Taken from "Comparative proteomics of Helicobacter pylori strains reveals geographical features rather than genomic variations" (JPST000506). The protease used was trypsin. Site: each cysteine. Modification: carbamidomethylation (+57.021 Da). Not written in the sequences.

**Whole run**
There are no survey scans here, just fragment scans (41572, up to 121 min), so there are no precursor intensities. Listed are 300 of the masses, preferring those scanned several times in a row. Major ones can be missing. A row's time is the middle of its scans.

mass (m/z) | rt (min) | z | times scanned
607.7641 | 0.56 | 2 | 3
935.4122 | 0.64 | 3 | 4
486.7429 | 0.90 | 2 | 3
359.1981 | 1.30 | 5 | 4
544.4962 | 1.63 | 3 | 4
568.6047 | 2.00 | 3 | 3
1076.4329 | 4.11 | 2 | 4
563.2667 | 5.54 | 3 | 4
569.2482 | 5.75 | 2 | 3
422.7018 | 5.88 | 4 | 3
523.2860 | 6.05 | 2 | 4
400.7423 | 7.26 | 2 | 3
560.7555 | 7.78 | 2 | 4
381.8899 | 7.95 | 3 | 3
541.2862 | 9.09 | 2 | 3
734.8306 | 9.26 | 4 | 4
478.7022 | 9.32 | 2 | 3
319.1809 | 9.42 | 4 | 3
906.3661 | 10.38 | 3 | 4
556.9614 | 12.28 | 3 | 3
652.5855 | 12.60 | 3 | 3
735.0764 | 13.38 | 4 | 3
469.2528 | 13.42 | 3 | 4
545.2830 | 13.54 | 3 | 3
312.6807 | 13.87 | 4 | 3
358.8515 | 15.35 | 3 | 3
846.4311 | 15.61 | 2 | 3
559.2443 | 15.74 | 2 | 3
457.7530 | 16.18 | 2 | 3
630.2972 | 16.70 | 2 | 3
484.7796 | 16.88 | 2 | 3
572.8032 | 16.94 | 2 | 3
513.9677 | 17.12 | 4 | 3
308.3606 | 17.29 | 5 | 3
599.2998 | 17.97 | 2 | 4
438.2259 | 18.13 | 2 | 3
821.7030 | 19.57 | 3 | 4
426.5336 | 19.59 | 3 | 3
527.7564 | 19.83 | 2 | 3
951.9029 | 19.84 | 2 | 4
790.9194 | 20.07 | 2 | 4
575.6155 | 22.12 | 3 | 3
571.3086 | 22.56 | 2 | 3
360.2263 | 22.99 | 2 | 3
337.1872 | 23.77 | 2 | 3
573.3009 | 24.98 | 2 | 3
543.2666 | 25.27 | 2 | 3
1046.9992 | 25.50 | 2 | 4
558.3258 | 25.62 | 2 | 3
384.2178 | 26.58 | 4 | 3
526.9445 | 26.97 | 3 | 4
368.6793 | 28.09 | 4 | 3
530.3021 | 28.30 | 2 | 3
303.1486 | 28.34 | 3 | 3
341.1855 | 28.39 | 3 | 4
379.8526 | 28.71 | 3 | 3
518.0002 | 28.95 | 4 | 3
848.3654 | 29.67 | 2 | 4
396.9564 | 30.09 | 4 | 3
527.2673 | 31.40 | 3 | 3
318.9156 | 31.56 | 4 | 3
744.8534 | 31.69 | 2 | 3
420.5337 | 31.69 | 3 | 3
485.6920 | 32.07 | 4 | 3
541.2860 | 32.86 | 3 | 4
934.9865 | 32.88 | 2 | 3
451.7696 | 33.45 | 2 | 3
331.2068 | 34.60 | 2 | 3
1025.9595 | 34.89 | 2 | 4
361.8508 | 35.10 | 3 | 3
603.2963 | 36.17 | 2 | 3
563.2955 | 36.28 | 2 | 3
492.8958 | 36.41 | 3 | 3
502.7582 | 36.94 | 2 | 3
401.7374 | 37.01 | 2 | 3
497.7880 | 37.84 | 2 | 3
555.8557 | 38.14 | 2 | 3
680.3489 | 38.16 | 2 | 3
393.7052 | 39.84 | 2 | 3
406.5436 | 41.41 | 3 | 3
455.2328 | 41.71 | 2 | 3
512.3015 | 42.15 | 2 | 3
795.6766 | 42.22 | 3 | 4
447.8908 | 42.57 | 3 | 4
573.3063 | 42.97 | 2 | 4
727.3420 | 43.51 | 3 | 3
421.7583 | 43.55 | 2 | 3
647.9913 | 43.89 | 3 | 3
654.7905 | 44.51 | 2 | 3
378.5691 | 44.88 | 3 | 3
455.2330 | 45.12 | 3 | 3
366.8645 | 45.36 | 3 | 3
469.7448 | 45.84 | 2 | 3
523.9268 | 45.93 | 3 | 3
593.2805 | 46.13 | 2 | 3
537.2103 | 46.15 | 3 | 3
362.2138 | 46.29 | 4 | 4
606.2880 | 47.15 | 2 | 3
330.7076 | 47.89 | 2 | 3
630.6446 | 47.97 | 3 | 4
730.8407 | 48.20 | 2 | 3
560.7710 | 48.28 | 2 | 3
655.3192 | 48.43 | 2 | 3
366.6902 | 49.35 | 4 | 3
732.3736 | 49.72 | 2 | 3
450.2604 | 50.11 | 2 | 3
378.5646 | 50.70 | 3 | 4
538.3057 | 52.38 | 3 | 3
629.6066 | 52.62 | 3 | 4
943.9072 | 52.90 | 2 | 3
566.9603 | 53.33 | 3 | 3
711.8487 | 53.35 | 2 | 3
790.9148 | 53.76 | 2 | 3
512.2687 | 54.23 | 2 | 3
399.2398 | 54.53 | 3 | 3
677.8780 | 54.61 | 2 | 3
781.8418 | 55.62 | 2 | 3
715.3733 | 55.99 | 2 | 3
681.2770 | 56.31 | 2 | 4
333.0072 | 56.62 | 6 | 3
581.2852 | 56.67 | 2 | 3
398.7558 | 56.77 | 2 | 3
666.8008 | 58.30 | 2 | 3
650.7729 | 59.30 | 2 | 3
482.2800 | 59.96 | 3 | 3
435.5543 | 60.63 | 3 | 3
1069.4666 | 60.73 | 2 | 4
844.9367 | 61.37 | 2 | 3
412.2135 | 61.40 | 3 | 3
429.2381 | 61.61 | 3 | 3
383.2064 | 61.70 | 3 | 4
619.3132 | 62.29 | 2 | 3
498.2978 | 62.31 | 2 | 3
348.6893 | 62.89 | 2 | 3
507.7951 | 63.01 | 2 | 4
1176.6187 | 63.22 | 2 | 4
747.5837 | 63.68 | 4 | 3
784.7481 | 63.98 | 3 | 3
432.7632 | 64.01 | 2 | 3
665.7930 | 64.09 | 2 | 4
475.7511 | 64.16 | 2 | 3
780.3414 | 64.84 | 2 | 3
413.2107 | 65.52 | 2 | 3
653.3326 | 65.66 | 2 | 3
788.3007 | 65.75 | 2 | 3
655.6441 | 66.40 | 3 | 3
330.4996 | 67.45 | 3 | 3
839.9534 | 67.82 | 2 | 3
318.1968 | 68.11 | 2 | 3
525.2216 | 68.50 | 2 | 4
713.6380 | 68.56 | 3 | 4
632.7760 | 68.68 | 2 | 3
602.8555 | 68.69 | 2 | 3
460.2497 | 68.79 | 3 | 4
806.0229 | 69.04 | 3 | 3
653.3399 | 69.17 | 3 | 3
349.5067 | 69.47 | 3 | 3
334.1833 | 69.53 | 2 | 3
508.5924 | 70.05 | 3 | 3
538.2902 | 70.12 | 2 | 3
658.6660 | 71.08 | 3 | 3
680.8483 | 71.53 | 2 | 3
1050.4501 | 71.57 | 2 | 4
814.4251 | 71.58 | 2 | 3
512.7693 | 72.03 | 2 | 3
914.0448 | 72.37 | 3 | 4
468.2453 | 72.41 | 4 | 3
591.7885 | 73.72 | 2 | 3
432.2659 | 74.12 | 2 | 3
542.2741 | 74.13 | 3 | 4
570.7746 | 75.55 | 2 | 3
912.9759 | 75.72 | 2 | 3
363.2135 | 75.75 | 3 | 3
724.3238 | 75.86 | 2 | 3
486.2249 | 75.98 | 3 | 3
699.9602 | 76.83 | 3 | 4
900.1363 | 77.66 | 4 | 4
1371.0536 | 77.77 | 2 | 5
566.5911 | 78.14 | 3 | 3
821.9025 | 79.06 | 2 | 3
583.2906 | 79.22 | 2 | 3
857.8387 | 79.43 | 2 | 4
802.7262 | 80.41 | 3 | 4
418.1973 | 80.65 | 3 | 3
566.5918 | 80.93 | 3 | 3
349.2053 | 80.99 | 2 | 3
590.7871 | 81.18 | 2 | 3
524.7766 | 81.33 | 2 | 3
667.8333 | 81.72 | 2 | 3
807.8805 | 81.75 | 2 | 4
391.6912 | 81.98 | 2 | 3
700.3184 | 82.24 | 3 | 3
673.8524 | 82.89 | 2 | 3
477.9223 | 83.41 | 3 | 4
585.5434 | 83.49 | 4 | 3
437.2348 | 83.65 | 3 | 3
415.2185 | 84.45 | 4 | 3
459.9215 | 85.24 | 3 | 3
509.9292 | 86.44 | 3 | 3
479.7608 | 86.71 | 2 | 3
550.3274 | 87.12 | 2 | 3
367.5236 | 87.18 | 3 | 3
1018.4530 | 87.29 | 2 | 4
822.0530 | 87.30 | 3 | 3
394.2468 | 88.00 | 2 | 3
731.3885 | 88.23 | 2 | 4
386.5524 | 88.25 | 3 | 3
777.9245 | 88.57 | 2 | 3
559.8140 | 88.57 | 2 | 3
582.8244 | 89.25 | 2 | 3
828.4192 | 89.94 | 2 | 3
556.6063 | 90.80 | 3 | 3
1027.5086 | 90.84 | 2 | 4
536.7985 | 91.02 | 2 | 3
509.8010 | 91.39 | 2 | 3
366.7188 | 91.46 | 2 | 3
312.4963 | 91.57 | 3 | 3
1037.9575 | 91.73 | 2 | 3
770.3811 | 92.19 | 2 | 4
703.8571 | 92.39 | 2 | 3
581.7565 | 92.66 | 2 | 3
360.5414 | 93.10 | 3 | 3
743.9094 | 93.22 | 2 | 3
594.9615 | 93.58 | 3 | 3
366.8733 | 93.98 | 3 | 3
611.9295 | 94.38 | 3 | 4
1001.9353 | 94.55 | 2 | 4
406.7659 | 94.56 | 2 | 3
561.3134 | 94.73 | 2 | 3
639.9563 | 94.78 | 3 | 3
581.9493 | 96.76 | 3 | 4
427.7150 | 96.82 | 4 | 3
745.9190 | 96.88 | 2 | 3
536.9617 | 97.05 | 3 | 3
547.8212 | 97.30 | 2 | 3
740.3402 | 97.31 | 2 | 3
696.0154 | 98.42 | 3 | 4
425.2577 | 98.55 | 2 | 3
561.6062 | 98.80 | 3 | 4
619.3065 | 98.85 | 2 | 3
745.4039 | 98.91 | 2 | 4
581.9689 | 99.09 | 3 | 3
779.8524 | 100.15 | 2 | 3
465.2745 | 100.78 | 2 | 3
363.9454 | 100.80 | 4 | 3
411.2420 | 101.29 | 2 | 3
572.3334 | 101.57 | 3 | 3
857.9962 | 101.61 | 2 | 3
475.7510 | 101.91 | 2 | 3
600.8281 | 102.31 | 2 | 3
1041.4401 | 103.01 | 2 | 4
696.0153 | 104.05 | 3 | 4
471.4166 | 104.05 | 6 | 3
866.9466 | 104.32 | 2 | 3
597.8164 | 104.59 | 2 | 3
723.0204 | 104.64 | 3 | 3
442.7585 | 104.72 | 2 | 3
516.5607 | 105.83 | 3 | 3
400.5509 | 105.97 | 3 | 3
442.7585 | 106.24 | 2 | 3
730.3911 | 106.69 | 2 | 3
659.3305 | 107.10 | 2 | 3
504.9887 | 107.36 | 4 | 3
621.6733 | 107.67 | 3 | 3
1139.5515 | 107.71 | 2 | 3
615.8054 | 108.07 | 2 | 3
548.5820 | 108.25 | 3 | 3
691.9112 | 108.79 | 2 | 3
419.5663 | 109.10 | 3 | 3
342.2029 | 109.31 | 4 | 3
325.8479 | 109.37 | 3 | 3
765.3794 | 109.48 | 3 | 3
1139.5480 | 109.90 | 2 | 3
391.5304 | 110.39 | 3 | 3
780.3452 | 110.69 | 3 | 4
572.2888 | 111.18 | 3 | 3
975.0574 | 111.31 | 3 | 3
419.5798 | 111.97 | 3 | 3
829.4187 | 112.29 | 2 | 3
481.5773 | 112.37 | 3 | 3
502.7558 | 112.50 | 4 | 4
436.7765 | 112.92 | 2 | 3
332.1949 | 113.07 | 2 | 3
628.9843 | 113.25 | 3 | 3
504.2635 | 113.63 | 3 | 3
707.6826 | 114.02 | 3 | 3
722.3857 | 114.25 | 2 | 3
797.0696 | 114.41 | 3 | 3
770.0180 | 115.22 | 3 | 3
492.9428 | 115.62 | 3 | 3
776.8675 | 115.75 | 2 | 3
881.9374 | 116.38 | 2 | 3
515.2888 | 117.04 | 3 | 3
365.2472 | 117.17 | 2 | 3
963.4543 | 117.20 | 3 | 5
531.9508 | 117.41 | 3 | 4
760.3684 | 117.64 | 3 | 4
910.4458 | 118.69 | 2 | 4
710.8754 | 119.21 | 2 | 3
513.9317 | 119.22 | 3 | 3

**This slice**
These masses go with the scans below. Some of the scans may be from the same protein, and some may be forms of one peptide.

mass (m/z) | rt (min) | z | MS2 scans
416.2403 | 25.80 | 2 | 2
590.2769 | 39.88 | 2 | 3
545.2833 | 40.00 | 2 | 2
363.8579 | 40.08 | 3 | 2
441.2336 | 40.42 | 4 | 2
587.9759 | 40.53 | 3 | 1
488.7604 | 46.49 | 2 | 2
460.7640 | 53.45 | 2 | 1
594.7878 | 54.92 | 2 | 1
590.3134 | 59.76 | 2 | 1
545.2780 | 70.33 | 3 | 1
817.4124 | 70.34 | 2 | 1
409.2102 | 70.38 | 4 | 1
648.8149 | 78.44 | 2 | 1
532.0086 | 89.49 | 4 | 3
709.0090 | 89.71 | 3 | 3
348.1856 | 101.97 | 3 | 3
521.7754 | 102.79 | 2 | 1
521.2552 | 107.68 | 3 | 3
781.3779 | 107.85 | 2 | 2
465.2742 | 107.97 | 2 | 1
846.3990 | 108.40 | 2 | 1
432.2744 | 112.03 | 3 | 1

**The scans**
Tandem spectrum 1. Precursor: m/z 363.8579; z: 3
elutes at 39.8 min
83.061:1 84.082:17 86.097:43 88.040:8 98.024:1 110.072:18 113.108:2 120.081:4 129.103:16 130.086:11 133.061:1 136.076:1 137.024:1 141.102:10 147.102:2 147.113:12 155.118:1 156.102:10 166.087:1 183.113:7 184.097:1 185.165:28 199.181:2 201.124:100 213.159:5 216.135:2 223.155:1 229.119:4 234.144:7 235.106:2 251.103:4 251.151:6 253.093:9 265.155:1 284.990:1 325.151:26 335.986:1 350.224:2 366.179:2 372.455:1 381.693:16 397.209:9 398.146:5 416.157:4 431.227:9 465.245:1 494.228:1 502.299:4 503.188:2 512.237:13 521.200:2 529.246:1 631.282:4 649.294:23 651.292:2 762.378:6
Fragment matches: 147.113 is y1, 234.144 is y2, 397.209 is y3, 512.237 is y4, 649.294 is y5, 325.151 is y5^2+, 762.378 is y6, 381.693 is y6^2+, 431.227 is y7^2+, 229.119 is b2, 129.103 is y1-18, 130.086 is y1-17, 216.135 is y2-18, 494.228 is y4-18, 631.282 is y5-18, 88.040 is a1, 201.124 is a2, 185.165 is int IV-28, 213.159 is int IV, 223.155 is int LH-28, 251.103 is int YS, 251.151 is int LH, 253.093 is int HD, 366.179 is int LHD, 416.157 is int HDY, 465.245 is int VLHD, 503.188 is int HDYS, 84.082 is Imm-K-17, 86.097 is Imm-L/I, 110.072 is Imm-H, 136.076 is Imm-Y
Leading candidate: DIVLHDYSK (prob. 0.99)
Protein: D-3-phosphoglycerate dehydrogenase (BIZ48_05535, A0A1Q9J8Q1)

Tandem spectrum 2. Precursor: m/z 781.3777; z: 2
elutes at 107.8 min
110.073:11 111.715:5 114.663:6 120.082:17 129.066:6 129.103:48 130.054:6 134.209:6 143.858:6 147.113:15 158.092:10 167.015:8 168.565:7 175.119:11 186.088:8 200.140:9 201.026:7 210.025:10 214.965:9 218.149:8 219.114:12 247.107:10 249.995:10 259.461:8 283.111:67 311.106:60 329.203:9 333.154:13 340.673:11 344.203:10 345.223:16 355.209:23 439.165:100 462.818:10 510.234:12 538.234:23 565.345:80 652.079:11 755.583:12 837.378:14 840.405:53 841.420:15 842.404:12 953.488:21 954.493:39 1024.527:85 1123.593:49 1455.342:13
Fragment matches: 147.113 is y1, 218.149 is y2, 355.209 is y3, 565.345 is y5, 840.405 is y7, 953.488 is y8, 1024.527 is y9, 1123.593 is y10, 311.106 is b2, 439.165 is b3, 538.234 is b4, 129.103 is y1-18, 200.140 is y2-18, 247.107 is b2-64, 283.111 is a2, 110.073 is Imm-H
Leading candidate: M(+15.99)YQVAICDPIHAK (prob. 0.99)
Protein: D-3-phosphoglycerate dehydrogenase (BIZ48_05535, A0A1Q9J8Q1)

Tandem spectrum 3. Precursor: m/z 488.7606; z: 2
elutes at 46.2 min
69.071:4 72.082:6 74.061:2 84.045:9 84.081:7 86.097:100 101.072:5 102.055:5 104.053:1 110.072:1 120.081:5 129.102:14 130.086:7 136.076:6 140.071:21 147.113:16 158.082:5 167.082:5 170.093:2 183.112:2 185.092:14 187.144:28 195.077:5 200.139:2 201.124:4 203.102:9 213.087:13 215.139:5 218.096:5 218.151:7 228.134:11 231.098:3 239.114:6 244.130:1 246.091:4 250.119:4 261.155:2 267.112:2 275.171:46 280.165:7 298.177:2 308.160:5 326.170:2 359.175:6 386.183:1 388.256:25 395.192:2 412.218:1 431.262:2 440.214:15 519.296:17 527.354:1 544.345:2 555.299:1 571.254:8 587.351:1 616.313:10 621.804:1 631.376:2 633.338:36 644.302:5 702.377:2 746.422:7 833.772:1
Fragment matches: 147.113 is y1, 218.151 is y2, 275.171 is y3, 388.256 is y4, 519.296 is y5, 633.338 is y6, 746.422 is y7, 231.098 is b2, 129.102 is y1-18, 130.086 is y1-17, 200.139 is y2-18, 201.124 is y2-17, 616.313 is y6-17, 213.087 is b2-18, 326.170 is b3-18, 440.214 is b4-18, 571.254 is b5-18, 102.055 is a1, 203.102 is a2, 187.144 is int TI-28, 215.139 is int TI, 218.096 is int NM-28, 228.134 is int IN, 246.091 is int NM, 359.175 is int INM, 74.061 is Imm-T, 84.045 is Imm-E-18, 84.081 is Imm-K-17, 86.097 is Imm-L/I, 104.053 is Imm-M
Leading candidate: ETINMIGAK (prob. 0.99)
Protein: D-3-phosphoglycerate dehydrogenase (BIZ48_05535, A0A1Q9J8Q1)

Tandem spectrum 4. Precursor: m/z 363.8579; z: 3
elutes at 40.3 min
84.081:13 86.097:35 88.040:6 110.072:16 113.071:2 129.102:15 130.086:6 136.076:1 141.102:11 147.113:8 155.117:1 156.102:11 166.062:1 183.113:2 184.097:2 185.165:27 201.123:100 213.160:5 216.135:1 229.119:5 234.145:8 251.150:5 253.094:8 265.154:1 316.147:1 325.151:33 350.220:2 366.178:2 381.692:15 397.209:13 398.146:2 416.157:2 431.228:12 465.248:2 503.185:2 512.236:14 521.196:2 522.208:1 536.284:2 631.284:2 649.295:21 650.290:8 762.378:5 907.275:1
Same precursor as scan 1. Shared peaks include that scan's y2, y3, y4, y5, y5^2+, y6, y6^2+ and y7^2+.
Fragment matches: 147.113 is y1, 234.145 is y2, 397.209 is y3, 512.236 is y4, 649.295 is y5, 325.151 is y5^2+, 762.378 is y6, 381.692 is y6^2+, 431.228 is y7^2+, 229.119 is b2, 129.102 is y1-18, 130.086 is y1-17, 216.135 is y2-18, 631.284 is y5-18, 316.147 is y5-18^2+, 88.040 is a1, 201.123 is a2, 185.165 is int IV-28, 213.160 is int IV, 251.150 is int LH, 253.094 is int HD, 350.220 is int VLH, 366.178 is int LHD, 416.157 is int HDY, 465.248 is int VLHD, 84.081 is Imm-K-17, 86.097 is Imm-L/I, 110.072 is Imm-H, 136.076 is Imm-Y
Leading candidate: DIVLHDYSK (prob. 0.99)
Protein: D-3-phosphoglycerate dehydrogenase (BIZ48_05535, A0A1Q9J8Q1)

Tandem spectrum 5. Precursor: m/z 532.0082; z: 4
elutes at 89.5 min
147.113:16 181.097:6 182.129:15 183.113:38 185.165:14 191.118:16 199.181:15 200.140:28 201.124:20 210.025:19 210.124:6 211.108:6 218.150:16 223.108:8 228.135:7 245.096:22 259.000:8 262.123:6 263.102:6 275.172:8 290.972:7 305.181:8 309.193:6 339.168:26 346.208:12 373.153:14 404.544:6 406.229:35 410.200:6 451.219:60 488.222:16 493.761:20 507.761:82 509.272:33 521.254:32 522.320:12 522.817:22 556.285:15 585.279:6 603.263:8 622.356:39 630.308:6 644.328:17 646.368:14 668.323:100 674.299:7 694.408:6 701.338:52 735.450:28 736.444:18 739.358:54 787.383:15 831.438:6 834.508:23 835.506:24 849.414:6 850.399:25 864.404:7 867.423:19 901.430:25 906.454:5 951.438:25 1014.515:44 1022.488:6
Fragment matches: 147.113 is y1, 406.229 is y4, 521.254 is y5, 668.323 is y6, 739.358 is y7, 867.423 is y8, 603.263 is b6, 674.299 is b7, 787.383 is b8, 901.430 is b9, 451.219 is b9^2+, 1014.515 is b10, 507.761 is b10^2+, 556.285 is b11^2+, 849.414 is y8-18, 850.399 is y8-17, 200.140 is int LN-28, 228.135 is int LN, 245.096 is int PM(+15.99), 263.102 is int FD, 373.153 is int PM(+15.99)Q, 646.368 is int PHALNL
Leading candidate: GSSHPHALNLPM(+15.99)QAFDASTK (prob. 0.99)
Protein: a variant or close relative of D-3-phosphoglycerate dehydrogenase (BIZ48_05535, A0A1Q9J8Q1)

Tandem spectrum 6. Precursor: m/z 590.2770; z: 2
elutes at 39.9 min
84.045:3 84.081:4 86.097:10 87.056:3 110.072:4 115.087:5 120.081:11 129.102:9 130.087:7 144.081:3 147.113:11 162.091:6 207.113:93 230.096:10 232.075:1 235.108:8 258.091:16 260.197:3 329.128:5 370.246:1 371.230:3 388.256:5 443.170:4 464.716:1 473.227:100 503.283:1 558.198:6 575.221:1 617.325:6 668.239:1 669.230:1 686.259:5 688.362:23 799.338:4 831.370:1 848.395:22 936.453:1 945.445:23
Fragment matches: 147.113 is y1, 260.197 is y2, 388.256 is y3, 503.283 is y4, 617.325 is y5, 688.362 is y6, 848.395 is y7, 945.445 is y8, 473.227 is y8^2+, 235.108 is b2, 129.102 is y1-18, 130.087 is y1-17, 370.246 is y3-18, 371.230 is y3-17, 831.370 is y7-17, 464.716 is y8-17^2+, 207.113 is a2, 230.096 is int PC-28, 232.075 is int CA, 258.091 is int PC, 329.128 is int PCA, 443.170 is int PCAN, 558.198 is int PCAND, 686.259 is int PCANDQ, 84.045 is Imm-Q-17, 84.081 is Imm-K-17, 86.097 is Imm-L/I, 87.056 is Imm-N, 120.081 is Imm-F
Leading candidate: SFPCANDQIK (prob. 0.99)
Protein: D-3-phosphoglycerate dehydrogenase (BIZ48_05535, A0A1Q9J8Q1)

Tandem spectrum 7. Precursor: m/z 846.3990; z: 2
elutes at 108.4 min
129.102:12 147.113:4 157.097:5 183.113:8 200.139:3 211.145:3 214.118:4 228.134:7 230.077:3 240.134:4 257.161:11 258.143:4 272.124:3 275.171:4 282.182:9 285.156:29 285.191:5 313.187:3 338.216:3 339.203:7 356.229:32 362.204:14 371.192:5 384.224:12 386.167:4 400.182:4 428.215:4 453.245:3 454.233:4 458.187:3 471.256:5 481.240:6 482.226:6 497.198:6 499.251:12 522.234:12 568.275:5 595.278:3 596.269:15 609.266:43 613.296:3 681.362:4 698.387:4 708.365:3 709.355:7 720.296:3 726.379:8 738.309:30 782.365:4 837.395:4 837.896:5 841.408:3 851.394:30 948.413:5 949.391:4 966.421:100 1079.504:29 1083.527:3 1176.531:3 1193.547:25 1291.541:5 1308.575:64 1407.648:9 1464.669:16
Fragment matches: 147.113 is y1, 275.171 is y2, 362.204 is y3, 522.234 is y4, 609.266 is y5, 738.309 is y6, 851.394 is y7, 966.421 is y8, 1079.504 is y9, 1193.547 is y10, 1308.575 is y11, 1407.648 is y12, 1464.669 is y13, 782.365 is y14^2+, 228.134 is b3, 285.156 is b4, 384.224 is b5, 499.251 is b6, 613.296 is b7, 726.379 is b8, 841.408 is b9, 1083.527 is b11, 129.102 is y1-18, 257.161 is y2-18, 258.143 is y2-17, 720.296 is y6-18, 948.413 is y8-18, 949.391 is y8-17, 1176.531 is y10-17, 1291.541 is y11-17, 481.240 is b6-18, 595.278 is b7-18, 596.269 is b7-17, 708.365 is b8-18, 709.355 is b8-17, 200.139 is a3, 356.229 is a5, 471.256 is a6, 698.387 is a8, 837.395 is precursor-18^2+, 157.097 is int GV, 214.118 is int GVG, 230.077 is int DN, 272.124 is int GVD, 313.187 is int GVGV, 371.192 is int VGVD, 386.167 is int GVDN, 458.187 is int DNID, 837.896 is precursor-18^2+ 13C
Leading candidate: AGVGVDNIDLESCSQK (prob. 0.99)
Protein: D-3-phosphoglycerate dehydrogenase (BIZ48_05535, A0A1Q9J8Q1)

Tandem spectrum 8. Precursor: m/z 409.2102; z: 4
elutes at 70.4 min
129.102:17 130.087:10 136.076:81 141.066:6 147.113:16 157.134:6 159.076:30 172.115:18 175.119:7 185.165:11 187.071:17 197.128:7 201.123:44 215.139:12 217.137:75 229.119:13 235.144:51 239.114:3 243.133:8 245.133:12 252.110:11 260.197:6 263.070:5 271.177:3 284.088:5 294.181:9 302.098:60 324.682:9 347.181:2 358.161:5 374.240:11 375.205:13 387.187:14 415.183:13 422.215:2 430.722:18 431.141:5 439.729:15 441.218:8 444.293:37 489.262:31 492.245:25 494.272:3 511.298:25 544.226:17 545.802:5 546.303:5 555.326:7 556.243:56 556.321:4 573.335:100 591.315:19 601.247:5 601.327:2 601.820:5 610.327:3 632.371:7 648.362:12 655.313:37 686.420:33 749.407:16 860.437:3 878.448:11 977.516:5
Fragment matches: 147.113 is y1, 260.197 is y2, 374.240 is y3, 511.298 is y4, 648.362 is y5, 324.682 is y5^2+, 749.407 is y6, 375.205 is y6^2+, 878.448 is y7, 439.729 is y7^2+, 977.516 is y8, 489.262 is y8^2+, 545.802 is y9^2+, 610.327 is y10^2+, 187.071 is b2, 302.098 is b3, 415.183 is b4, 544.226 is b5, 129.102 is y1-18, 130.087 is y1-17, 494.272 is y4-17, 860.437 is y7-18, 430.722 is y7-18^2+, 284.088 is b3-18, 159.076 is a2, 387.187 is a4, 358.161 is int DIE, 546.303 is y9^2+ 13C
Leading candidate: DADIEIVETHHNLK (prob. 0.99)
Protein: 4-hydroxy-tetrahydrodipicolinate reductase (dapB, A0AB73QD39)

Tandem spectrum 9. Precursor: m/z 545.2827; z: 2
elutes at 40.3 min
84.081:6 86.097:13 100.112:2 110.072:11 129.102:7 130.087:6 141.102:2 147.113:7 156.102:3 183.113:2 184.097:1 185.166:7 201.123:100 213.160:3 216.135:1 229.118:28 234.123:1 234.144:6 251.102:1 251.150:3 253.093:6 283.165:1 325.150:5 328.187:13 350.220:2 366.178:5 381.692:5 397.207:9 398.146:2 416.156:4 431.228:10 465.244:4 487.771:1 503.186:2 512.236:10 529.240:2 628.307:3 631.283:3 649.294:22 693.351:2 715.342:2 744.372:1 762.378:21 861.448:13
The same neutral mass as scan 1, at another charge and at about the same time. Shared peaks include that scan's y2, y3, y4, y5, y5^2+, y6, y6^2+ and y7^2+.
Fragment matches: 147.113 is y1, 234.144 is y2, 397.207 is y3, 512.236 is y4, 649.294 is y5, 325.150 is y5^2+, 762.378 is y6, 381.692 is y6^2+, 861.448 is y7, 431.228 is y7^2+, 487.771 is y8^2+, 229.118 is b2, 328.187 is b3, 693.351 is b6, 129.102 is y1-18, 130.087 is y1-17, 216.135 is y2-18, 631.283 is y5-18, 744.372 is y6-18, 201.123 is a2, 185.166 is int IV-28, 213.160 is int IV, 251.102 is int YS, 251.150 is int LH, 253.093 is int HD, 350.220 is int VLH, 366.178 is int LHD, 416.156 is int HDY, 465.244 is int VLHD, 503.186 is int HDYS, 529.240 is int LHDY, 84.081 is Imm-K-17, 86.097 is Imm-L/I, 110.072 is Imm-H
Leading candidate: DIVLHDYSK (prob. 0.99)
Protein: D-3-phosphoglycerate dehydrogenase (BIZ48_05535, A0A1Q9J8Q1)

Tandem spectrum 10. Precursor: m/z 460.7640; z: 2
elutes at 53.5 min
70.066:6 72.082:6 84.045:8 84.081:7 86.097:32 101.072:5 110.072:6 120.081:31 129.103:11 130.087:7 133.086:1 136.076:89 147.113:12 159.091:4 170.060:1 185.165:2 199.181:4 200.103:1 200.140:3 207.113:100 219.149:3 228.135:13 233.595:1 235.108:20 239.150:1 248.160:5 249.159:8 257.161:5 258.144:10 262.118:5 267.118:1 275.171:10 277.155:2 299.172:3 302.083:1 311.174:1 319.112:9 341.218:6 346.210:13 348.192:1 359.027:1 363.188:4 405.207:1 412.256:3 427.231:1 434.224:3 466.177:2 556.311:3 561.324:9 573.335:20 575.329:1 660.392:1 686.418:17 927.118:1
Fragment matches: 147.113 is y1, 275.171 is y2, 346.210 is y3, 573.335 is y5, 686.418 is y6, 235.108 is b2, 348.192 is b3, 129.103 is y1-18, 130.087 is y1-17, 257.161 is y2-18, 258.144 is y2-17, 556.311 is y5-17, 207.113 is a2, 200.103 is int AQ, 200.140 is int LN-28, 228.135 is int LN, 249.159 is int YL-28, 277.155 is int YL, 299.172 is int NLA, 341.218 is int LNL, 412.256 is int LNLA, 427.231 is int NLAQ, 84.045 is Imm-Q-17, 84.081 is Imm-K-17, 86.097 is Imm-L/I, 101.072 is Imm-Q, 136.076 is Imm-Y
Leading candidate: AYLNLAQK (prob. 0.99)
Protein: D-3-phosphoglycerate dehydrogenase (BIZ48_05535, A0A1Q9J8Q1)
Another precursor seems to contribute: GGFVVVDTK, charge 2, m/z 461.26; its peaks: 248.160 is y2, 262.118 is b3, 363.188 is y3, 561.324 is y5, 660.392 is y6

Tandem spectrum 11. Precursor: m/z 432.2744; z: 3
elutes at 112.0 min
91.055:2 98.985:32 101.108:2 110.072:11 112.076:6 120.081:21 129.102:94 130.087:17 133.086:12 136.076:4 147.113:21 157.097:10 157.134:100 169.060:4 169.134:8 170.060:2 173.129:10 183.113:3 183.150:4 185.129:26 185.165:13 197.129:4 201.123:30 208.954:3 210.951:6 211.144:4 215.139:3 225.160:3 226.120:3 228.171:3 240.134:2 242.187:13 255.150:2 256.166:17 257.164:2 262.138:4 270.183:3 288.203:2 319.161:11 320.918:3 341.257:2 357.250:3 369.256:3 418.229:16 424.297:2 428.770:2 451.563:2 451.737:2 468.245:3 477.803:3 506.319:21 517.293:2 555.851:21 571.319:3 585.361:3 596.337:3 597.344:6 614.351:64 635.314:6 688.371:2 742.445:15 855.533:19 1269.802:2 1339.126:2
Fragment matches: 147.113 is y1, 262.138 is y2, 319.161 is y3, 418.229 is y4, 517.293 is y5, 614.351 is y6, 742.445 is y7, 855.533 is y8, 477.803 is y9^2+, 506.319 is y10^2+, 555.851 is y11^2+, 185.129 is b2, 129.102 is y1-18, 130.087 is y1-17, 596.337 is y6-18, 157.134 is a2, 157.097 is int VG, 169.134 is int PV-28, 197.129 is int PV, 242.187 is int LK, 256.166 is int VGV, 270.183 is int LVG, 341.257 is int VLK, 468.245 is int PVVGD, 101.108 is Imm-K
Leading candidate: ALVGVLKPVVGDK (prob. 0.99)
Protein: D-3-phosphoglycerate dehydrogenase (BIZ48_05535, A0A1Q9J8Q1)

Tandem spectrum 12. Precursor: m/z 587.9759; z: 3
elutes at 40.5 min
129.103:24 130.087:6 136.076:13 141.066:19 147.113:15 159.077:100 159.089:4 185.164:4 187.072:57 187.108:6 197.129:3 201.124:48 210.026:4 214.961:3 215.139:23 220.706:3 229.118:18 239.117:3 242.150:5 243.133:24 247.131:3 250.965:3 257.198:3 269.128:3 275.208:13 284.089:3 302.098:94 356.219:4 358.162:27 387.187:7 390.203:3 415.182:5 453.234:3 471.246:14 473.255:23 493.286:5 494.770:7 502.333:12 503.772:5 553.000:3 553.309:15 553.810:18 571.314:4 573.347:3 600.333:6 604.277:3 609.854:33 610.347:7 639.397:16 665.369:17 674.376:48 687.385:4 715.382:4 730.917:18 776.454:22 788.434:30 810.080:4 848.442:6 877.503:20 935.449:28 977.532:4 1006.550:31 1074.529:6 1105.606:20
Against scan 8, the neutral mass is about 128.09 Da heavier. The peaks in common include scan 8's b2, b3, b4 and y1. Moved by the same mass: scan 8's y3 to 502.333 (y4 here), y4 to 639.397 (y5 here), y5 to 776.454 (y6 here), y6 to 877.503 (y7 here), y7 to 1006.550 (y8 here).
Fragment matches: 147.113 is y1, 275.208 is y2, 502.333 is y4, 639.397 is y5, 776.454 is y6, 877.503 is y7, 1006.550 is y8, 503.772 is y8^2+, 1105.606 is y9, 553.309 is y9^2+, 609.854 is y10^2+, 674.376 is y11^2+, 730.917 is y12^2+, 788.434 is y13^2+, 187.072 is b2, 302.098 is b3, 415.182 is b4, 129.103 is y1-18, 130.087 is y1-17, 257.198 is y2-18, 494.770 is y8-18^2+, 665.369 is y11-18^2+, 284.089 is b3-18, 159.077 is a2, 387.187 is a4, 201.124 is int DI-28, 215.139 is int IE-28, 229.118 is int DI, 243.133 is int IE, 356.219 is int IEI, 358.162 is int DIE, 471.246 is int DIEI, 493.286 is int HNLK, 553.810 is y9^2+ 13C
Leading candidate: DADIEIVETHHNLKK (prob. 0.99)
Protein: 4-hydroxy-tetrahydrodipicolinate reductase (dapB, A0AB73QD39)

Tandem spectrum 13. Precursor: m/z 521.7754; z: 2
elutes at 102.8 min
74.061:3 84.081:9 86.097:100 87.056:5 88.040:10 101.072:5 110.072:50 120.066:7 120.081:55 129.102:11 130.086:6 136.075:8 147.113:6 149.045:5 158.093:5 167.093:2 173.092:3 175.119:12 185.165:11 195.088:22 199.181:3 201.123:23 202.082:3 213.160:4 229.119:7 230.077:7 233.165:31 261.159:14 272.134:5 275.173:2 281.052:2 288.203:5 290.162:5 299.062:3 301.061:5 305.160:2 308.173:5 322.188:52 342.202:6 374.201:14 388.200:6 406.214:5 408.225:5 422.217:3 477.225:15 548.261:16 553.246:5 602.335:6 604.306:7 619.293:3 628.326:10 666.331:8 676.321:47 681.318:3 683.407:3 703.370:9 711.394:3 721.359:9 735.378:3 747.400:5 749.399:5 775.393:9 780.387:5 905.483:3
Fragment matches: 175.119 is y1, 322.188 is y2, 735.378 is y6, 905.483 is y8, 195.088 is b2, 308.173 is b3, 422.217 is b4, 721.359 is b7, 158.093 is y1-17, 305.160 is y2-17, 604.306 is y5-17, 290.162 is b3-18, 167.093 is a2, 86.097 is Imm-L/I, 87.056 is Imm-N, 88.040 is Imm-D, 110.072 is Imm-H, 120.081 is Imm-F
Leading candidate: HGINIADFR (prob. 0.99)
Protein: D-3-phosphoglycerate dehydrogenase (BIZ48_05535, A0A1Q9J8Q1)
Another precursor seems to contribute: LM(+15.99)RPNFIGAAGMNR, charge 3, m/z 521.93; its peaks: 477.225 is y4, 548.261 is y5, 628.326 is b5, 676.321 is y7, 775.393 is b6

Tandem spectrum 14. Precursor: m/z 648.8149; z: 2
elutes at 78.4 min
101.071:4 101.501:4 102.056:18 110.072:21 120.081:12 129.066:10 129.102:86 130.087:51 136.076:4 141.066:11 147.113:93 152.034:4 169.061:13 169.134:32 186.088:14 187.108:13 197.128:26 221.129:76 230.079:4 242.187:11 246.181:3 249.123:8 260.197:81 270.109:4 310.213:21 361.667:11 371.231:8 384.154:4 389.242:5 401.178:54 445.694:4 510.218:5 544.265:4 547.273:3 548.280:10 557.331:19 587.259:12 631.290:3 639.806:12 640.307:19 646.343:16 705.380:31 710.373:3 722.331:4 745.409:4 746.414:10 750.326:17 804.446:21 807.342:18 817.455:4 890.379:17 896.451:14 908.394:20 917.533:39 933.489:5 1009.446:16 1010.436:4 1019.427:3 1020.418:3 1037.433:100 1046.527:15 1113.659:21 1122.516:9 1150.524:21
Fragment matches: 147.113 is y1, 260.197 is y2, 389.242 is y3, 710.373 is y6, 896.451 is y7, 401.178 is b3, 587.259 is b4, 750.326 is b5, 807.342 is b6, 908.394 is b7, 1037.433 is b8, 1150.524 is b9, 129.102 is y1-18, 130.087 is y1-17, 242.187 is y2-18, 371.231 is y3-18, 1122.516 is y9-18, 384.154 is b3-17, 890.379 is b7-18, 445.694 is b7-18^2+, 1019.427 is b8-18, 1020.418 is b8-17, 510.218 is b8-18^2+, 722.331 is a5, 1009.446 is a8, 639.806 is precursor-18^2+, 640.307 is precursor-17^2+, 102.056 is Imm-E, 136.076 is Imm-Y
Leading candidate: REDWYGTELK (prob. 0.99)
Protein: D-3-phosphoglycerate dehydrogenase (BIZ48_05535, A0A1Q9J8Q1)

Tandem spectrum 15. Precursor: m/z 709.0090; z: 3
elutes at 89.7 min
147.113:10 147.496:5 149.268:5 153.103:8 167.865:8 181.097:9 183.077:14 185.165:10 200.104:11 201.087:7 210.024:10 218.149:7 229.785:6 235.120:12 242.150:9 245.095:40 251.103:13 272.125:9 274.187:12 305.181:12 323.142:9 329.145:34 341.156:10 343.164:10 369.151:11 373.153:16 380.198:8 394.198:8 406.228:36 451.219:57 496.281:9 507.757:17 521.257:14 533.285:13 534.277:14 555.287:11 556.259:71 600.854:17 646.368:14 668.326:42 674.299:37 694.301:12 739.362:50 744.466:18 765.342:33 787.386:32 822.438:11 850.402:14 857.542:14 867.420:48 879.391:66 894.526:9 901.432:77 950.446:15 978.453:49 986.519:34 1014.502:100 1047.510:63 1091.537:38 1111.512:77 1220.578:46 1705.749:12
Same neutral mass as scan 5, at another charge and at about the same time. The peaks in common include that scan's b10, b10^2+, y1, y4, y5, y6, y7 and y8.
Fragment matches: 147.113 is y1, 406.228 is y4, 521.257 is y5, 668.326 is y6, 739.362 is y7, 867.420 is y8, 1111.512 is y10, 556.259 is y10^2+, 369.151 is b4, 674.299 is b7, 787.386 is b8, 394.198 is b8^2+, 901.432 is b9, 451.219 is b9^2+, 1014.502 is b10, 507.757 is b10^2+, 850.402 is y8-17, 1047.510 is y10-64, 341.156 is a4, 986.519 is a10, 200.104 is int QA, 235.120 is int HP, 245.095 is int PM(+15.99), 373.153 is int PM(+15.99)Q, 533.285 is int PHALN, 646.368 is int PHALNL
Leading candidate: GSSHPHALNLPM(+15.99)QAFDASTK (prob. 0.99)
Protein: a variant or close relative of D-3-phosphoglycerate dehydrogenase (BIZ48_05535, A0A1Q9J8Q1)

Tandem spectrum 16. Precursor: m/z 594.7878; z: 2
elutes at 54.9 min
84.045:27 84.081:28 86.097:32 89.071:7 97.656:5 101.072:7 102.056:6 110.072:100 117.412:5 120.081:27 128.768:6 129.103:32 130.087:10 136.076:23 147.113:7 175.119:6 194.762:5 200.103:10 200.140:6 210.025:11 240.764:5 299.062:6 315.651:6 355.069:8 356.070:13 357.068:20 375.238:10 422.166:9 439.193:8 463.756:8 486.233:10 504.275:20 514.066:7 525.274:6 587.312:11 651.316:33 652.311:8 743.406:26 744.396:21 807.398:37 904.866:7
Fragment matches: 175.119 is y1, 375.238 is y3, 504.275 is y4, 651.316 is y5, 807.398 is y7, 439.193 is b5, 587.312 is y5-64, 743.406 is y7-64, 422.166 is b5-17, 84.045 is a1, 86.097 is Imm-L/I, 101.072 is Imm-Q, 102.056 is Imm-E
Leading candidate: (-17.03)-QAAQGVM(+15.99)ESLR (prob. 0.99)
Protein: D-3-phosphoglycerate dehydrogenase (BIZ48_05535, A0A1Q9J8Q1)

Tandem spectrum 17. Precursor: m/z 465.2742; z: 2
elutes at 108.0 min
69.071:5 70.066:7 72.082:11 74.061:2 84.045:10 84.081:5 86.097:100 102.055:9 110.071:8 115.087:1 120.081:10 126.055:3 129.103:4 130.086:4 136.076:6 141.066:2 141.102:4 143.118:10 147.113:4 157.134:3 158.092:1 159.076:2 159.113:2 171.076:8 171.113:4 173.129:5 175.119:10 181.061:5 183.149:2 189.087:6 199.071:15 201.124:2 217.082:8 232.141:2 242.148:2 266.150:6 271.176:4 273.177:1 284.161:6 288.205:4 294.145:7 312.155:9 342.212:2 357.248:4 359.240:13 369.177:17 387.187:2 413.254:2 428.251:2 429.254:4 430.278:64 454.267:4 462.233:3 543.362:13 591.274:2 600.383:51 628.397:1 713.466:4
Fragment matches: 175.119 is y1, 288.205 is y2, 359.240 is y3, 430.278 is y4, 543.362 is y5, 600.383 is y6, 713.466 is y7, 217.082 is b2, 387.187 is b4, 158.092 is y1-17, 271.176 is y2-17, 342.212 is y3-17, 413.254 is y4-17, 199.071 is b2-18, 312.155 is b3-18, 369.177 is b4-18, 102.055 is a1, 189.087 is a2, 143.118 is int IG-28, 171.113 is int IG, 173.129 is int SI-28, 201.124 is int SI, 242.148 is int GIA, 84.045 is Imm-E-18, 86.097 is Imm-L/I
Leading candidate: ESIGIAALR (prob. 0.99)
Protein: 4-hydroxy-tetrahydrodipicolinate reductase (dapB, A0AB73QD39)

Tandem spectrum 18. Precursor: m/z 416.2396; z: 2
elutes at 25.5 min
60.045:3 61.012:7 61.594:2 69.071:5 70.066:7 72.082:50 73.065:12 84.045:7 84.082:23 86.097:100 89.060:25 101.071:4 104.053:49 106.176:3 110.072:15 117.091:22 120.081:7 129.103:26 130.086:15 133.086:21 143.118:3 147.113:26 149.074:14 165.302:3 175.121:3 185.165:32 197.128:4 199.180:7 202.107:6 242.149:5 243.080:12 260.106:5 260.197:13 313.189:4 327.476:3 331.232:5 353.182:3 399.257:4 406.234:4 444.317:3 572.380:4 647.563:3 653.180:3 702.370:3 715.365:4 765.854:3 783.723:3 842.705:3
Fragment matches: 147.113 is y1, 260.197 is y2, 331.232 is y3, 444.317 is y4, 572.380 is y5, 260.106 is b2, 129.103 is y1-18, 130.086 is y1-17, 243.080 is b2-17, 313.189 is int QLA, 84.045 is Imm-Q-17, 84.082 is Imm-K-17, 86.097 is Imm-L/I, 101.071 is Imm-Q, 104.053 is Imm-M
Leading candidate: MQQLALK (prob. 0.98)
Protein: 4-hydroxy-tetrahydrodipicolinate reductase (dapB, A0AB73QD39)

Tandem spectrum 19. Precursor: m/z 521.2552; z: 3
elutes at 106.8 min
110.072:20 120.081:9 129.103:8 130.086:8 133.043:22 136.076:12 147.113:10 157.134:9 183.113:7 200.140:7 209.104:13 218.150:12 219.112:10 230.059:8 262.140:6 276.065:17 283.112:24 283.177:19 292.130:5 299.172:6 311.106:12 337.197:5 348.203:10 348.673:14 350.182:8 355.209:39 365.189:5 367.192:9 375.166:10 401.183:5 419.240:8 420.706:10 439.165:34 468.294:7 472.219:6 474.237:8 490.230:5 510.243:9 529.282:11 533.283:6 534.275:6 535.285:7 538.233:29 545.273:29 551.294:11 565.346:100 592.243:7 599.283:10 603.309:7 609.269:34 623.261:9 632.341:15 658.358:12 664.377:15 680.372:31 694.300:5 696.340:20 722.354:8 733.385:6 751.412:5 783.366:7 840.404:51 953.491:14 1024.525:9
The same neutral mass as scan 2, in a different charge state. The peaks in common include that scan's b4, y1, y2, y3, y5, y7, y8 and y9.
Fragment matches: 147.113 is y1, 218.150 is y2, 355.209 is y3, 468.294 is y4, 565.346 is y5, 283.177 is y5^2+, 680.372 is y6, 840.404 is y7, 420.706 is y7^2+, 953.491 is y8, 1024.525 is y9, 311.106 is b2, 439.165 is b3, 538.233 is b4, 609.269 is b5, 722.354 is b6, 129.103 is y1-18, 130.086 is y1-17, 200.140 is y2-18, 337.197 is y3-18, 375.166 is b3-64, 474.237 is b4-64, 545.273 is b5-64, 592.243 is b5-17, 658.358 is b6-64, 283.112 is a2, 209.104 is int HA, 276.065 is int CD, 292.130 is int YQ, 299.172 is int QVA, 348.203 is int PIH, 419.240 is int PIHA, 110.072 is Imm-H, 133.043 is Imm-C(cam), 136.076 is Imm-Y
Leading candidate: M(+15.99)YQVAICDPIHAK (prob. 0.99)
Protein: D-3-phosphoglycerate dehydrogenase (BIZ48_05535, A0A1Q9J8Q1)
Another precursor seems to contribute: INHSVLLSPSFM(+15.99)AK, charge 3, m/z 520.61; its peaks: 551.294 is b5, 599.283 is y5, 664.377 is b6, 696.340 is y6, 783.366 is y7

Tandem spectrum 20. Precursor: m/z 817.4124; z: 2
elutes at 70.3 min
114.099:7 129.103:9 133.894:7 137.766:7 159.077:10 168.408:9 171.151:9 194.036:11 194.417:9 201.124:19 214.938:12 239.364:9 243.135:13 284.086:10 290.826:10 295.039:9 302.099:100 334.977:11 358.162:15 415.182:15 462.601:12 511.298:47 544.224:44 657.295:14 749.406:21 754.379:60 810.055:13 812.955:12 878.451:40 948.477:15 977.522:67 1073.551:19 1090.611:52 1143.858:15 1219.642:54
The same neutral mass as scan 8, at another charge and at about the same time. Recurring here: that scan's b3, b4, b5, y4, y6, y7 and y8.
Fragment matches: 511.298 is y4, 749.406 is y6, 878.451 is y7, 977.522 is y8, 1090.611 is y9, 1219.642 is y10, 302.099 is b3, 415.182 is b4, 544.224 is b5, 129.103 is y1-18, 284.086 is b3-18, 159.077 is a2, 243.135 is int IE, 358.162 is int DIE
Leading candidate: DADIEIVETHHNLK (prob. 0.99)
Protein: 4-hydroxy-tetrahydrodipicolinate reductase (dapB, A0AB73QD39)

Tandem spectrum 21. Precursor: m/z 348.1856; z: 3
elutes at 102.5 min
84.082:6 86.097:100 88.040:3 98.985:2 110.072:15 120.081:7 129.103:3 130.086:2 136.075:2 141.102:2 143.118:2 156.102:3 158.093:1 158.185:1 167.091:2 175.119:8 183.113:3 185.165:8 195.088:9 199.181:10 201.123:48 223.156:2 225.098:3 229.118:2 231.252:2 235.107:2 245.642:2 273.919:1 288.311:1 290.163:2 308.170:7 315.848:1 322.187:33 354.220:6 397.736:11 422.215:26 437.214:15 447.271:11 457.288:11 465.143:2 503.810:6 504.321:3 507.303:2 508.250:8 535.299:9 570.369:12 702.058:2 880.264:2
Same neutral mass as scan 13, at another charge and at about the same time. Shared peaks include scan 13's b2, b3, b4, y1 and y2.
Fragment matches: 175.119 is y1, 322.187 is y2, 437.214 is y3, 508.250 is y4, 195.088 is b2, 308.170 is b3, 422.215 is b4, 535.299 is b5, 158.093 is y1-17, 290.163 is b3-18, 167.091 is a2, 507.303 is a5, 86.097 is Imm-L/I, 88.040 is Imm-D, 110.072 is Imm-H, 120.081 is Imm-F
Leading candidate: HGINIADFR (prob. 0.99)
Protein: D-3-phosphoglycerate dehydrogenase (BIZ48_05535, A0A1Q9J8Q1)

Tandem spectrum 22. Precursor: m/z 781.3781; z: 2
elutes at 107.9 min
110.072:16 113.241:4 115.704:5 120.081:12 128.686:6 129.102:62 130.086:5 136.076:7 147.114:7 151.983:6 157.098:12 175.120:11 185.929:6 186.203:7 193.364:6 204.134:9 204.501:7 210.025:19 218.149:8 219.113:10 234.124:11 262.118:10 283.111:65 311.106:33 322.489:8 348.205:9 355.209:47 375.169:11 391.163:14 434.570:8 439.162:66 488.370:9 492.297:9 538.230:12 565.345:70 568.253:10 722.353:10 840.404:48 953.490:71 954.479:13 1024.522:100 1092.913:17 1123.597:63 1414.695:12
The same precursor as scan 2 and at about the same time. Shared peaks include that scan's y1, y2, y3, y5, y7, y8, y9 and y10.
Fragment matches: 147.114 is y1, 218.149 is y2, 355.209 is y3, 565.345 is y5, 840.404 is y7, 953.490 is y8, 1024.522 is y9, 1123.597 is y10, 1414.695 is y12, 311.106 is b2, 439.162 is b3, 538.230 is b4, 722.353 is b6, 129.102 is y1-18, 130.086 is y1-17, 375.169 is b3-64, 283.111 is a2, 348.205 is int PIH, 110.072 is Imm-H, 136.076 is Imm-Y
Leading candidate: M(+15.99)YQVAICDPIHAK (prob. 0.99)
Protein: D-3-phosphoglycerate dehydrogenase (BIZ48_05535, A0A1Q9J8Q1)

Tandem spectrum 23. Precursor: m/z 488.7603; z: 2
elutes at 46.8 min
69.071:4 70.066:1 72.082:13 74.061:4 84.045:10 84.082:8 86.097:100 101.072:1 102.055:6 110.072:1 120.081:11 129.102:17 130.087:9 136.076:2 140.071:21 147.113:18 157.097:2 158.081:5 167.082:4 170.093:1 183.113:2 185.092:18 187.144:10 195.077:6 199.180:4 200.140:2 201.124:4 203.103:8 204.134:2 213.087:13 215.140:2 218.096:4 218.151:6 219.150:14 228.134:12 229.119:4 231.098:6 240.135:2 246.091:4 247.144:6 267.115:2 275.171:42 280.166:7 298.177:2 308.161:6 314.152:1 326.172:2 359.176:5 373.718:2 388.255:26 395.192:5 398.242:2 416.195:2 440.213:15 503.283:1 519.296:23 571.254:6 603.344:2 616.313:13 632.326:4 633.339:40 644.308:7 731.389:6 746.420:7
The same precursor as scan 3. The peaks in common include that scan's b2, y1, y2, y3, y4, y5, y6 and y7.
Fragment matches: 147.113 is y1, 218.151 is y2, 275.171 is y3, 388.255 is y4, 519.296 is y5, 633.339 is y6, 746.420 is y7, 373.718 is y7^2+, 231.098 is b2, 129.102 is y1-18, 130.087 is y1-17, 200.140 is y2-18, 201.124 is y2-17, 616.313 is y6-17, 213.087 is b2-18, 326.172 is b3-18, 440.213 is b4-18, 571.254 is b5-18, 102.055 is a1, 203.103 is a2, 187.144 is int TI-28, 215.140 is int TI, 218.096 is int NM-28, 228.134 is int IN, 246.091 is int NM, 359.176 is int INM, 416.195 is int NMIG, 74.061 is Imm-T, 84.045 is Imm-E-18, 84.082 is Imm-K-17, 86.097 is Imm-L/I
Leading candidate: ETINMIGAK (prob. 0.99)
Protein: D-3-phosphoglycerate dehydrogenase (BIZ48_05535, A0A1Q9J8Q1)

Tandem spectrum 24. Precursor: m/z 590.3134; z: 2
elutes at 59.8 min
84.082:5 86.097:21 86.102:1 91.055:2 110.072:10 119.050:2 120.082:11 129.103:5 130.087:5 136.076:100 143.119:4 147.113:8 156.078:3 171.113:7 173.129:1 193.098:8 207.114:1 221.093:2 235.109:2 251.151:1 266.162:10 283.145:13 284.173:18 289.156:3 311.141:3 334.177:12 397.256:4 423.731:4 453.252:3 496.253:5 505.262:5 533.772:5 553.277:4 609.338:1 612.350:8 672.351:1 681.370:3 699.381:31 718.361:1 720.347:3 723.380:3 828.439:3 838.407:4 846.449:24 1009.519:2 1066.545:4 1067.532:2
Fragment matches: 147.113 is y1, 284.173 is y2, 397.256 is y3, 612.350 is y5, 699.381 is y6, 846.449 is y7, 423.731 is y7^2+, 1009.519 is y8, 505.262 is y8^2+, 1066.545 is y9, 533.772 is y9^2+, 171.113 is b2, 334.177 is b3, 129.103 is y1-18, 130.087 is y1-17, 266.162 is y2-18, 681.370 is y6-18, 828.439 is y7-18, 496.253 is y8-18^2+, 143.119 is a2, 193.098 is int GY-28, 207.114 is int FS-28, 221.093 is int GY, 235.109 is int FS, 251.151 is int IH, 283.145 is int YF-28, 311.141 is int YF, 84.082 is Imm-K-17, 86.097 is Imm-L/I, 110.072 is Imm-H, 120.082 is Imm-F, 136.076 is Imm-Y
Leading candidate: LGYFSSQIHK (prob. 0.99)
Protein: D-3-phosphoglycerate dehydrogenase (BIZ48_05535, A0A1Q9J8Q1)

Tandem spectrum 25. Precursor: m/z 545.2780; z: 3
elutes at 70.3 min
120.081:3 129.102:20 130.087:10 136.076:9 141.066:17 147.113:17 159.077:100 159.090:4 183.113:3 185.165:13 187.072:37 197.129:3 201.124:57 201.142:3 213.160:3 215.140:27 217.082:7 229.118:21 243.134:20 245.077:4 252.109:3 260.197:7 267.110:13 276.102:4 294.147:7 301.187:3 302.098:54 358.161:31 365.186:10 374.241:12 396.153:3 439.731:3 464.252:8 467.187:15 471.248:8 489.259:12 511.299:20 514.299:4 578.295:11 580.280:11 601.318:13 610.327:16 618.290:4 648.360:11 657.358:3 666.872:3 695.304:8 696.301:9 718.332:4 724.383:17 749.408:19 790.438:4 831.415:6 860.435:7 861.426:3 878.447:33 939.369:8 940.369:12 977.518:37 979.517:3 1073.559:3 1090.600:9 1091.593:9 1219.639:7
Same neutral mass as scan 8, in a different charge state and at about the same time. Recurring here: that scan's y4, y5, y6, y7, y7^2+, y8, y8^2+ and y10^2+.
Fragment matches: 147.113 is y1, 260.197 is y2, 374.241 is y3, 511.299 is y4, 648.360 is y5, 749.408 is y6, 878.447 is y7, 439.731 is y7^2+, 977.518 is y8, 489.259 is y8^2+, 1090.600 is y9, 1219.639 is y10, 610.327 is y10^2+, 666.872 is y11^2+, 724.383 is y12^2+, 187.072 is b2, 302.098 is b3, 129.102 is y1-18, 130.087 is y1-17, 860.435 is y7-18, 861.426 is y7-17, 601.318 is y10-18^2+, 159.077 is a2, 185.165 is int IV-28, 201.124 is int DI-28, 213.160 is int IV, 215.140 is int IE-28, 229.118 is int DI, 243.134 is int IE, 252.109 is int HN, 358.161 is int DIE, 471.248 is int DIEI
Leading candidate: DADIEIVETHHNLK (prob. 0.99)
Protein: 4-hydroxy-tetrahydrodipicolinate reductase (dapB, A0AB73QD39)
Another precursor seems to contribute: HEEALDEDLNVAM(+15.99)K, charge 3, m/z 543.92; its peaks: 267.110 is b2, 294.147 is y2, 365.186 is y3, 396.153 is b3, 464.252 is y4, 467.187 is b4, 578.295 is y5, 695.304 is b6, 939.369 is b8

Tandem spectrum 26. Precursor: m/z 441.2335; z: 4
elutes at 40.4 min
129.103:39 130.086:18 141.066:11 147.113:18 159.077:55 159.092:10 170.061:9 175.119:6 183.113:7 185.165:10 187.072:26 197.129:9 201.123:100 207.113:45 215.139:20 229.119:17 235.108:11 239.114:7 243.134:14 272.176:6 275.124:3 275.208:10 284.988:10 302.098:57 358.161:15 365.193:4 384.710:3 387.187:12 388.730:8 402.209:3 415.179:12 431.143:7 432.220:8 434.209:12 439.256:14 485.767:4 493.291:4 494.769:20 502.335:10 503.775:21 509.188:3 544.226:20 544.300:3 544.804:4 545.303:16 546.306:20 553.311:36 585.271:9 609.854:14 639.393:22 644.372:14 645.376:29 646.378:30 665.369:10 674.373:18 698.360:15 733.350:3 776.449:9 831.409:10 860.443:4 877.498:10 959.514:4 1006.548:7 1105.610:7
Same neutral mass as scan 12, in a different charge state and at about the same time. The peaks in common include scan 12's y6, y7, y8, y8^2+, y9, y9^2+, y10^2+ and y11^2+.
Fragment matches: 147.113 is y1, 275.208 is y2, 502.335 is y4, 639.393 is y5, 776.449 is y6, 388.730 is y6^2+, 877.498 is y7, 439.256 is y7^2+, 1006.548 is y8, 503.775 is y8^2+, 1105.610 is y9, 553.311 is y9^2+, 609.854 is y10^2+, 674.373 is y11^2+, 187.072 is b2, 302.098 is b3, 415.179 is b4, 544.226 is b5, 129.103 is y1-18, 130.086 is y1-17, 494.769 is y8-18^2+, 544.300 is y9-18^2+, 665.369 is y11-18^2+, 159.077 is a2, 387.187 is a4, 201.123 is int DI-28, 215.139 is int IE-28, 229.119 is int DI, 239.114 is int TH, 243.134 is int IE, 275.124 is int HH, 358.161 is int DIE, 365.193 is int HNL, 493.291 is int HNLK, 544.804 is y9-18^2+ 13C
Leading candidate: DADIEIVETHHNLKK (prob. 0.99)
Protein: 4-hydroxy-tetrahydrodipicolinate reductase (dapB, A0AB73QD39)

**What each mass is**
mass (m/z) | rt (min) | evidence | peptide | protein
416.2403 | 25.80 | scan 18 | MQQLALK | dapB
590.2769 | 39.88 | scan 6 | SFPCANDQIK | D-3-phosphoglycerate dehydrogenase (A0A1Q9J8Q1)
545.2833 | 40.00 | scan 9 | DIVLHDYSK | D-3-phosphoglycerate dehydrogenase (A0A1Q9J8Q1)
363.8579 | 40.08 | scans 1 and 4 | DIVLHDYSK | D-3-phosphoglycerate dehydrogenase (A0A1Q9J8Q1)
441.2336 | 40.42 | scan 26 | DADIEIVETHHNLKK | dapB
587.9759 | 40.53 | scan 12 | DADIEIVETHHNLKK | dapB
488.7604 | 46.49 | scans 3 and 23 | ETINMIGAK | D-3-phosphoglycerate dehydrogenase (A0A1Q9J8Q1)
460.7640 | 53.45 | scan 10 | AYLNLAQK | D-3-phosphoglycerate dehydrogenase (A0A1Q9J8Q1)
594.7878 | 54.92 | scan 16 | (-17.03)-QAAQGVM(+15.99)ESLR | D-3-phosphoglycerate dehydrogenase (A0A1Q9J8Q1)
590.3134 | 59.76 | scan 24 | LGYFSSQIHK | D-3-phosphoglycerate dehydrogenase (A0A1Q9J8Q1)
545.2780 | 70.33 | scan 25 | DADIEIVETHHNLK | dapB
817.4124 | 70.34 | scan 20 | DADIEIVETHHNLK | dapB
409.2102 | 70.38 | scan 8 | DADIEIVETHHNLK | dapB
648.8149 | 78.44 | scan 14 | REDWYGTELK | D-3-phosphoglycerate dehydrogenase (A0A1Q9J8Q1)
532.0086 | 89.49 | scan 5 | GSSHPHALNLPM(+15.99)QAFDASTK | a variant or close relative of D-3-phosphoglycerate dehydrogenase (A0A1Q9J8Q1)
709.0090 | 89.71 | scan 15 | GSSHPHALNLPM(+15.99)QAFDASTK | a variant or close relative of D-3-phosphoglycerate dehydrogenase (A0A1Q9J8Q1)
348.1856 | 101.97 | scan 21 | HGINIADFR | D-3-phosphoglycerate dehydrogenase (A0A1Q9J8Q1)
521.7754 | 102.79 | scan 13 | HGINIADFR | D-3-phosphoglycerate dehydrogenase (A0A1Q9J8Q1)
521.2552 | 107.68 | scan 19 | M(+15.99)YQVAICDPIHAK | D-3-phosphoglycerate dehydrogenase (A0A1Q9J8Q1)
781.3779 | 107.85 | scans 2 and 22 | M(+15.99)YQVAICDPIHAK | D-3-phosphoglycerate dehydrogenase (A0A1Q9J8Q1)
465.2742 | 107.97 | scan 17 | ESIGIAALR | dapB
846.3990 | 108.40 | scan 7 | AGVGVDNIDLESCSQK | D-3-phosphoglycerate dehydrogenase (A0A1Q9J8Q1)
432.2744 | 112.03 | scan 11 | ALVGVLKPVVGDK | D-3-phosphoglycerate dehydrogenase (A0A1Q9J8Q1)

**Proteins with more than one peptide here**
- Scans 1, 2, 3, 4, 5, 6, 7, 9, 10, 11, 13, 14, 15, 16, 19, 21, 22, 23 and 24: 12 peptides of D-3-phosphoglycerate dehydrogenase (BIZ48_05535, A0A1Q9J8Q1) or of its close relatives.
- Scans 8, 12, 17, 18, 20, 25 and 26: 4 peptides of 4-hydroxy-tetrahydrodipicolinate reductase (dapB, A0AB73QD39). These scans cover residues 103-109, 138-152 and 189-197 of its 254 residues.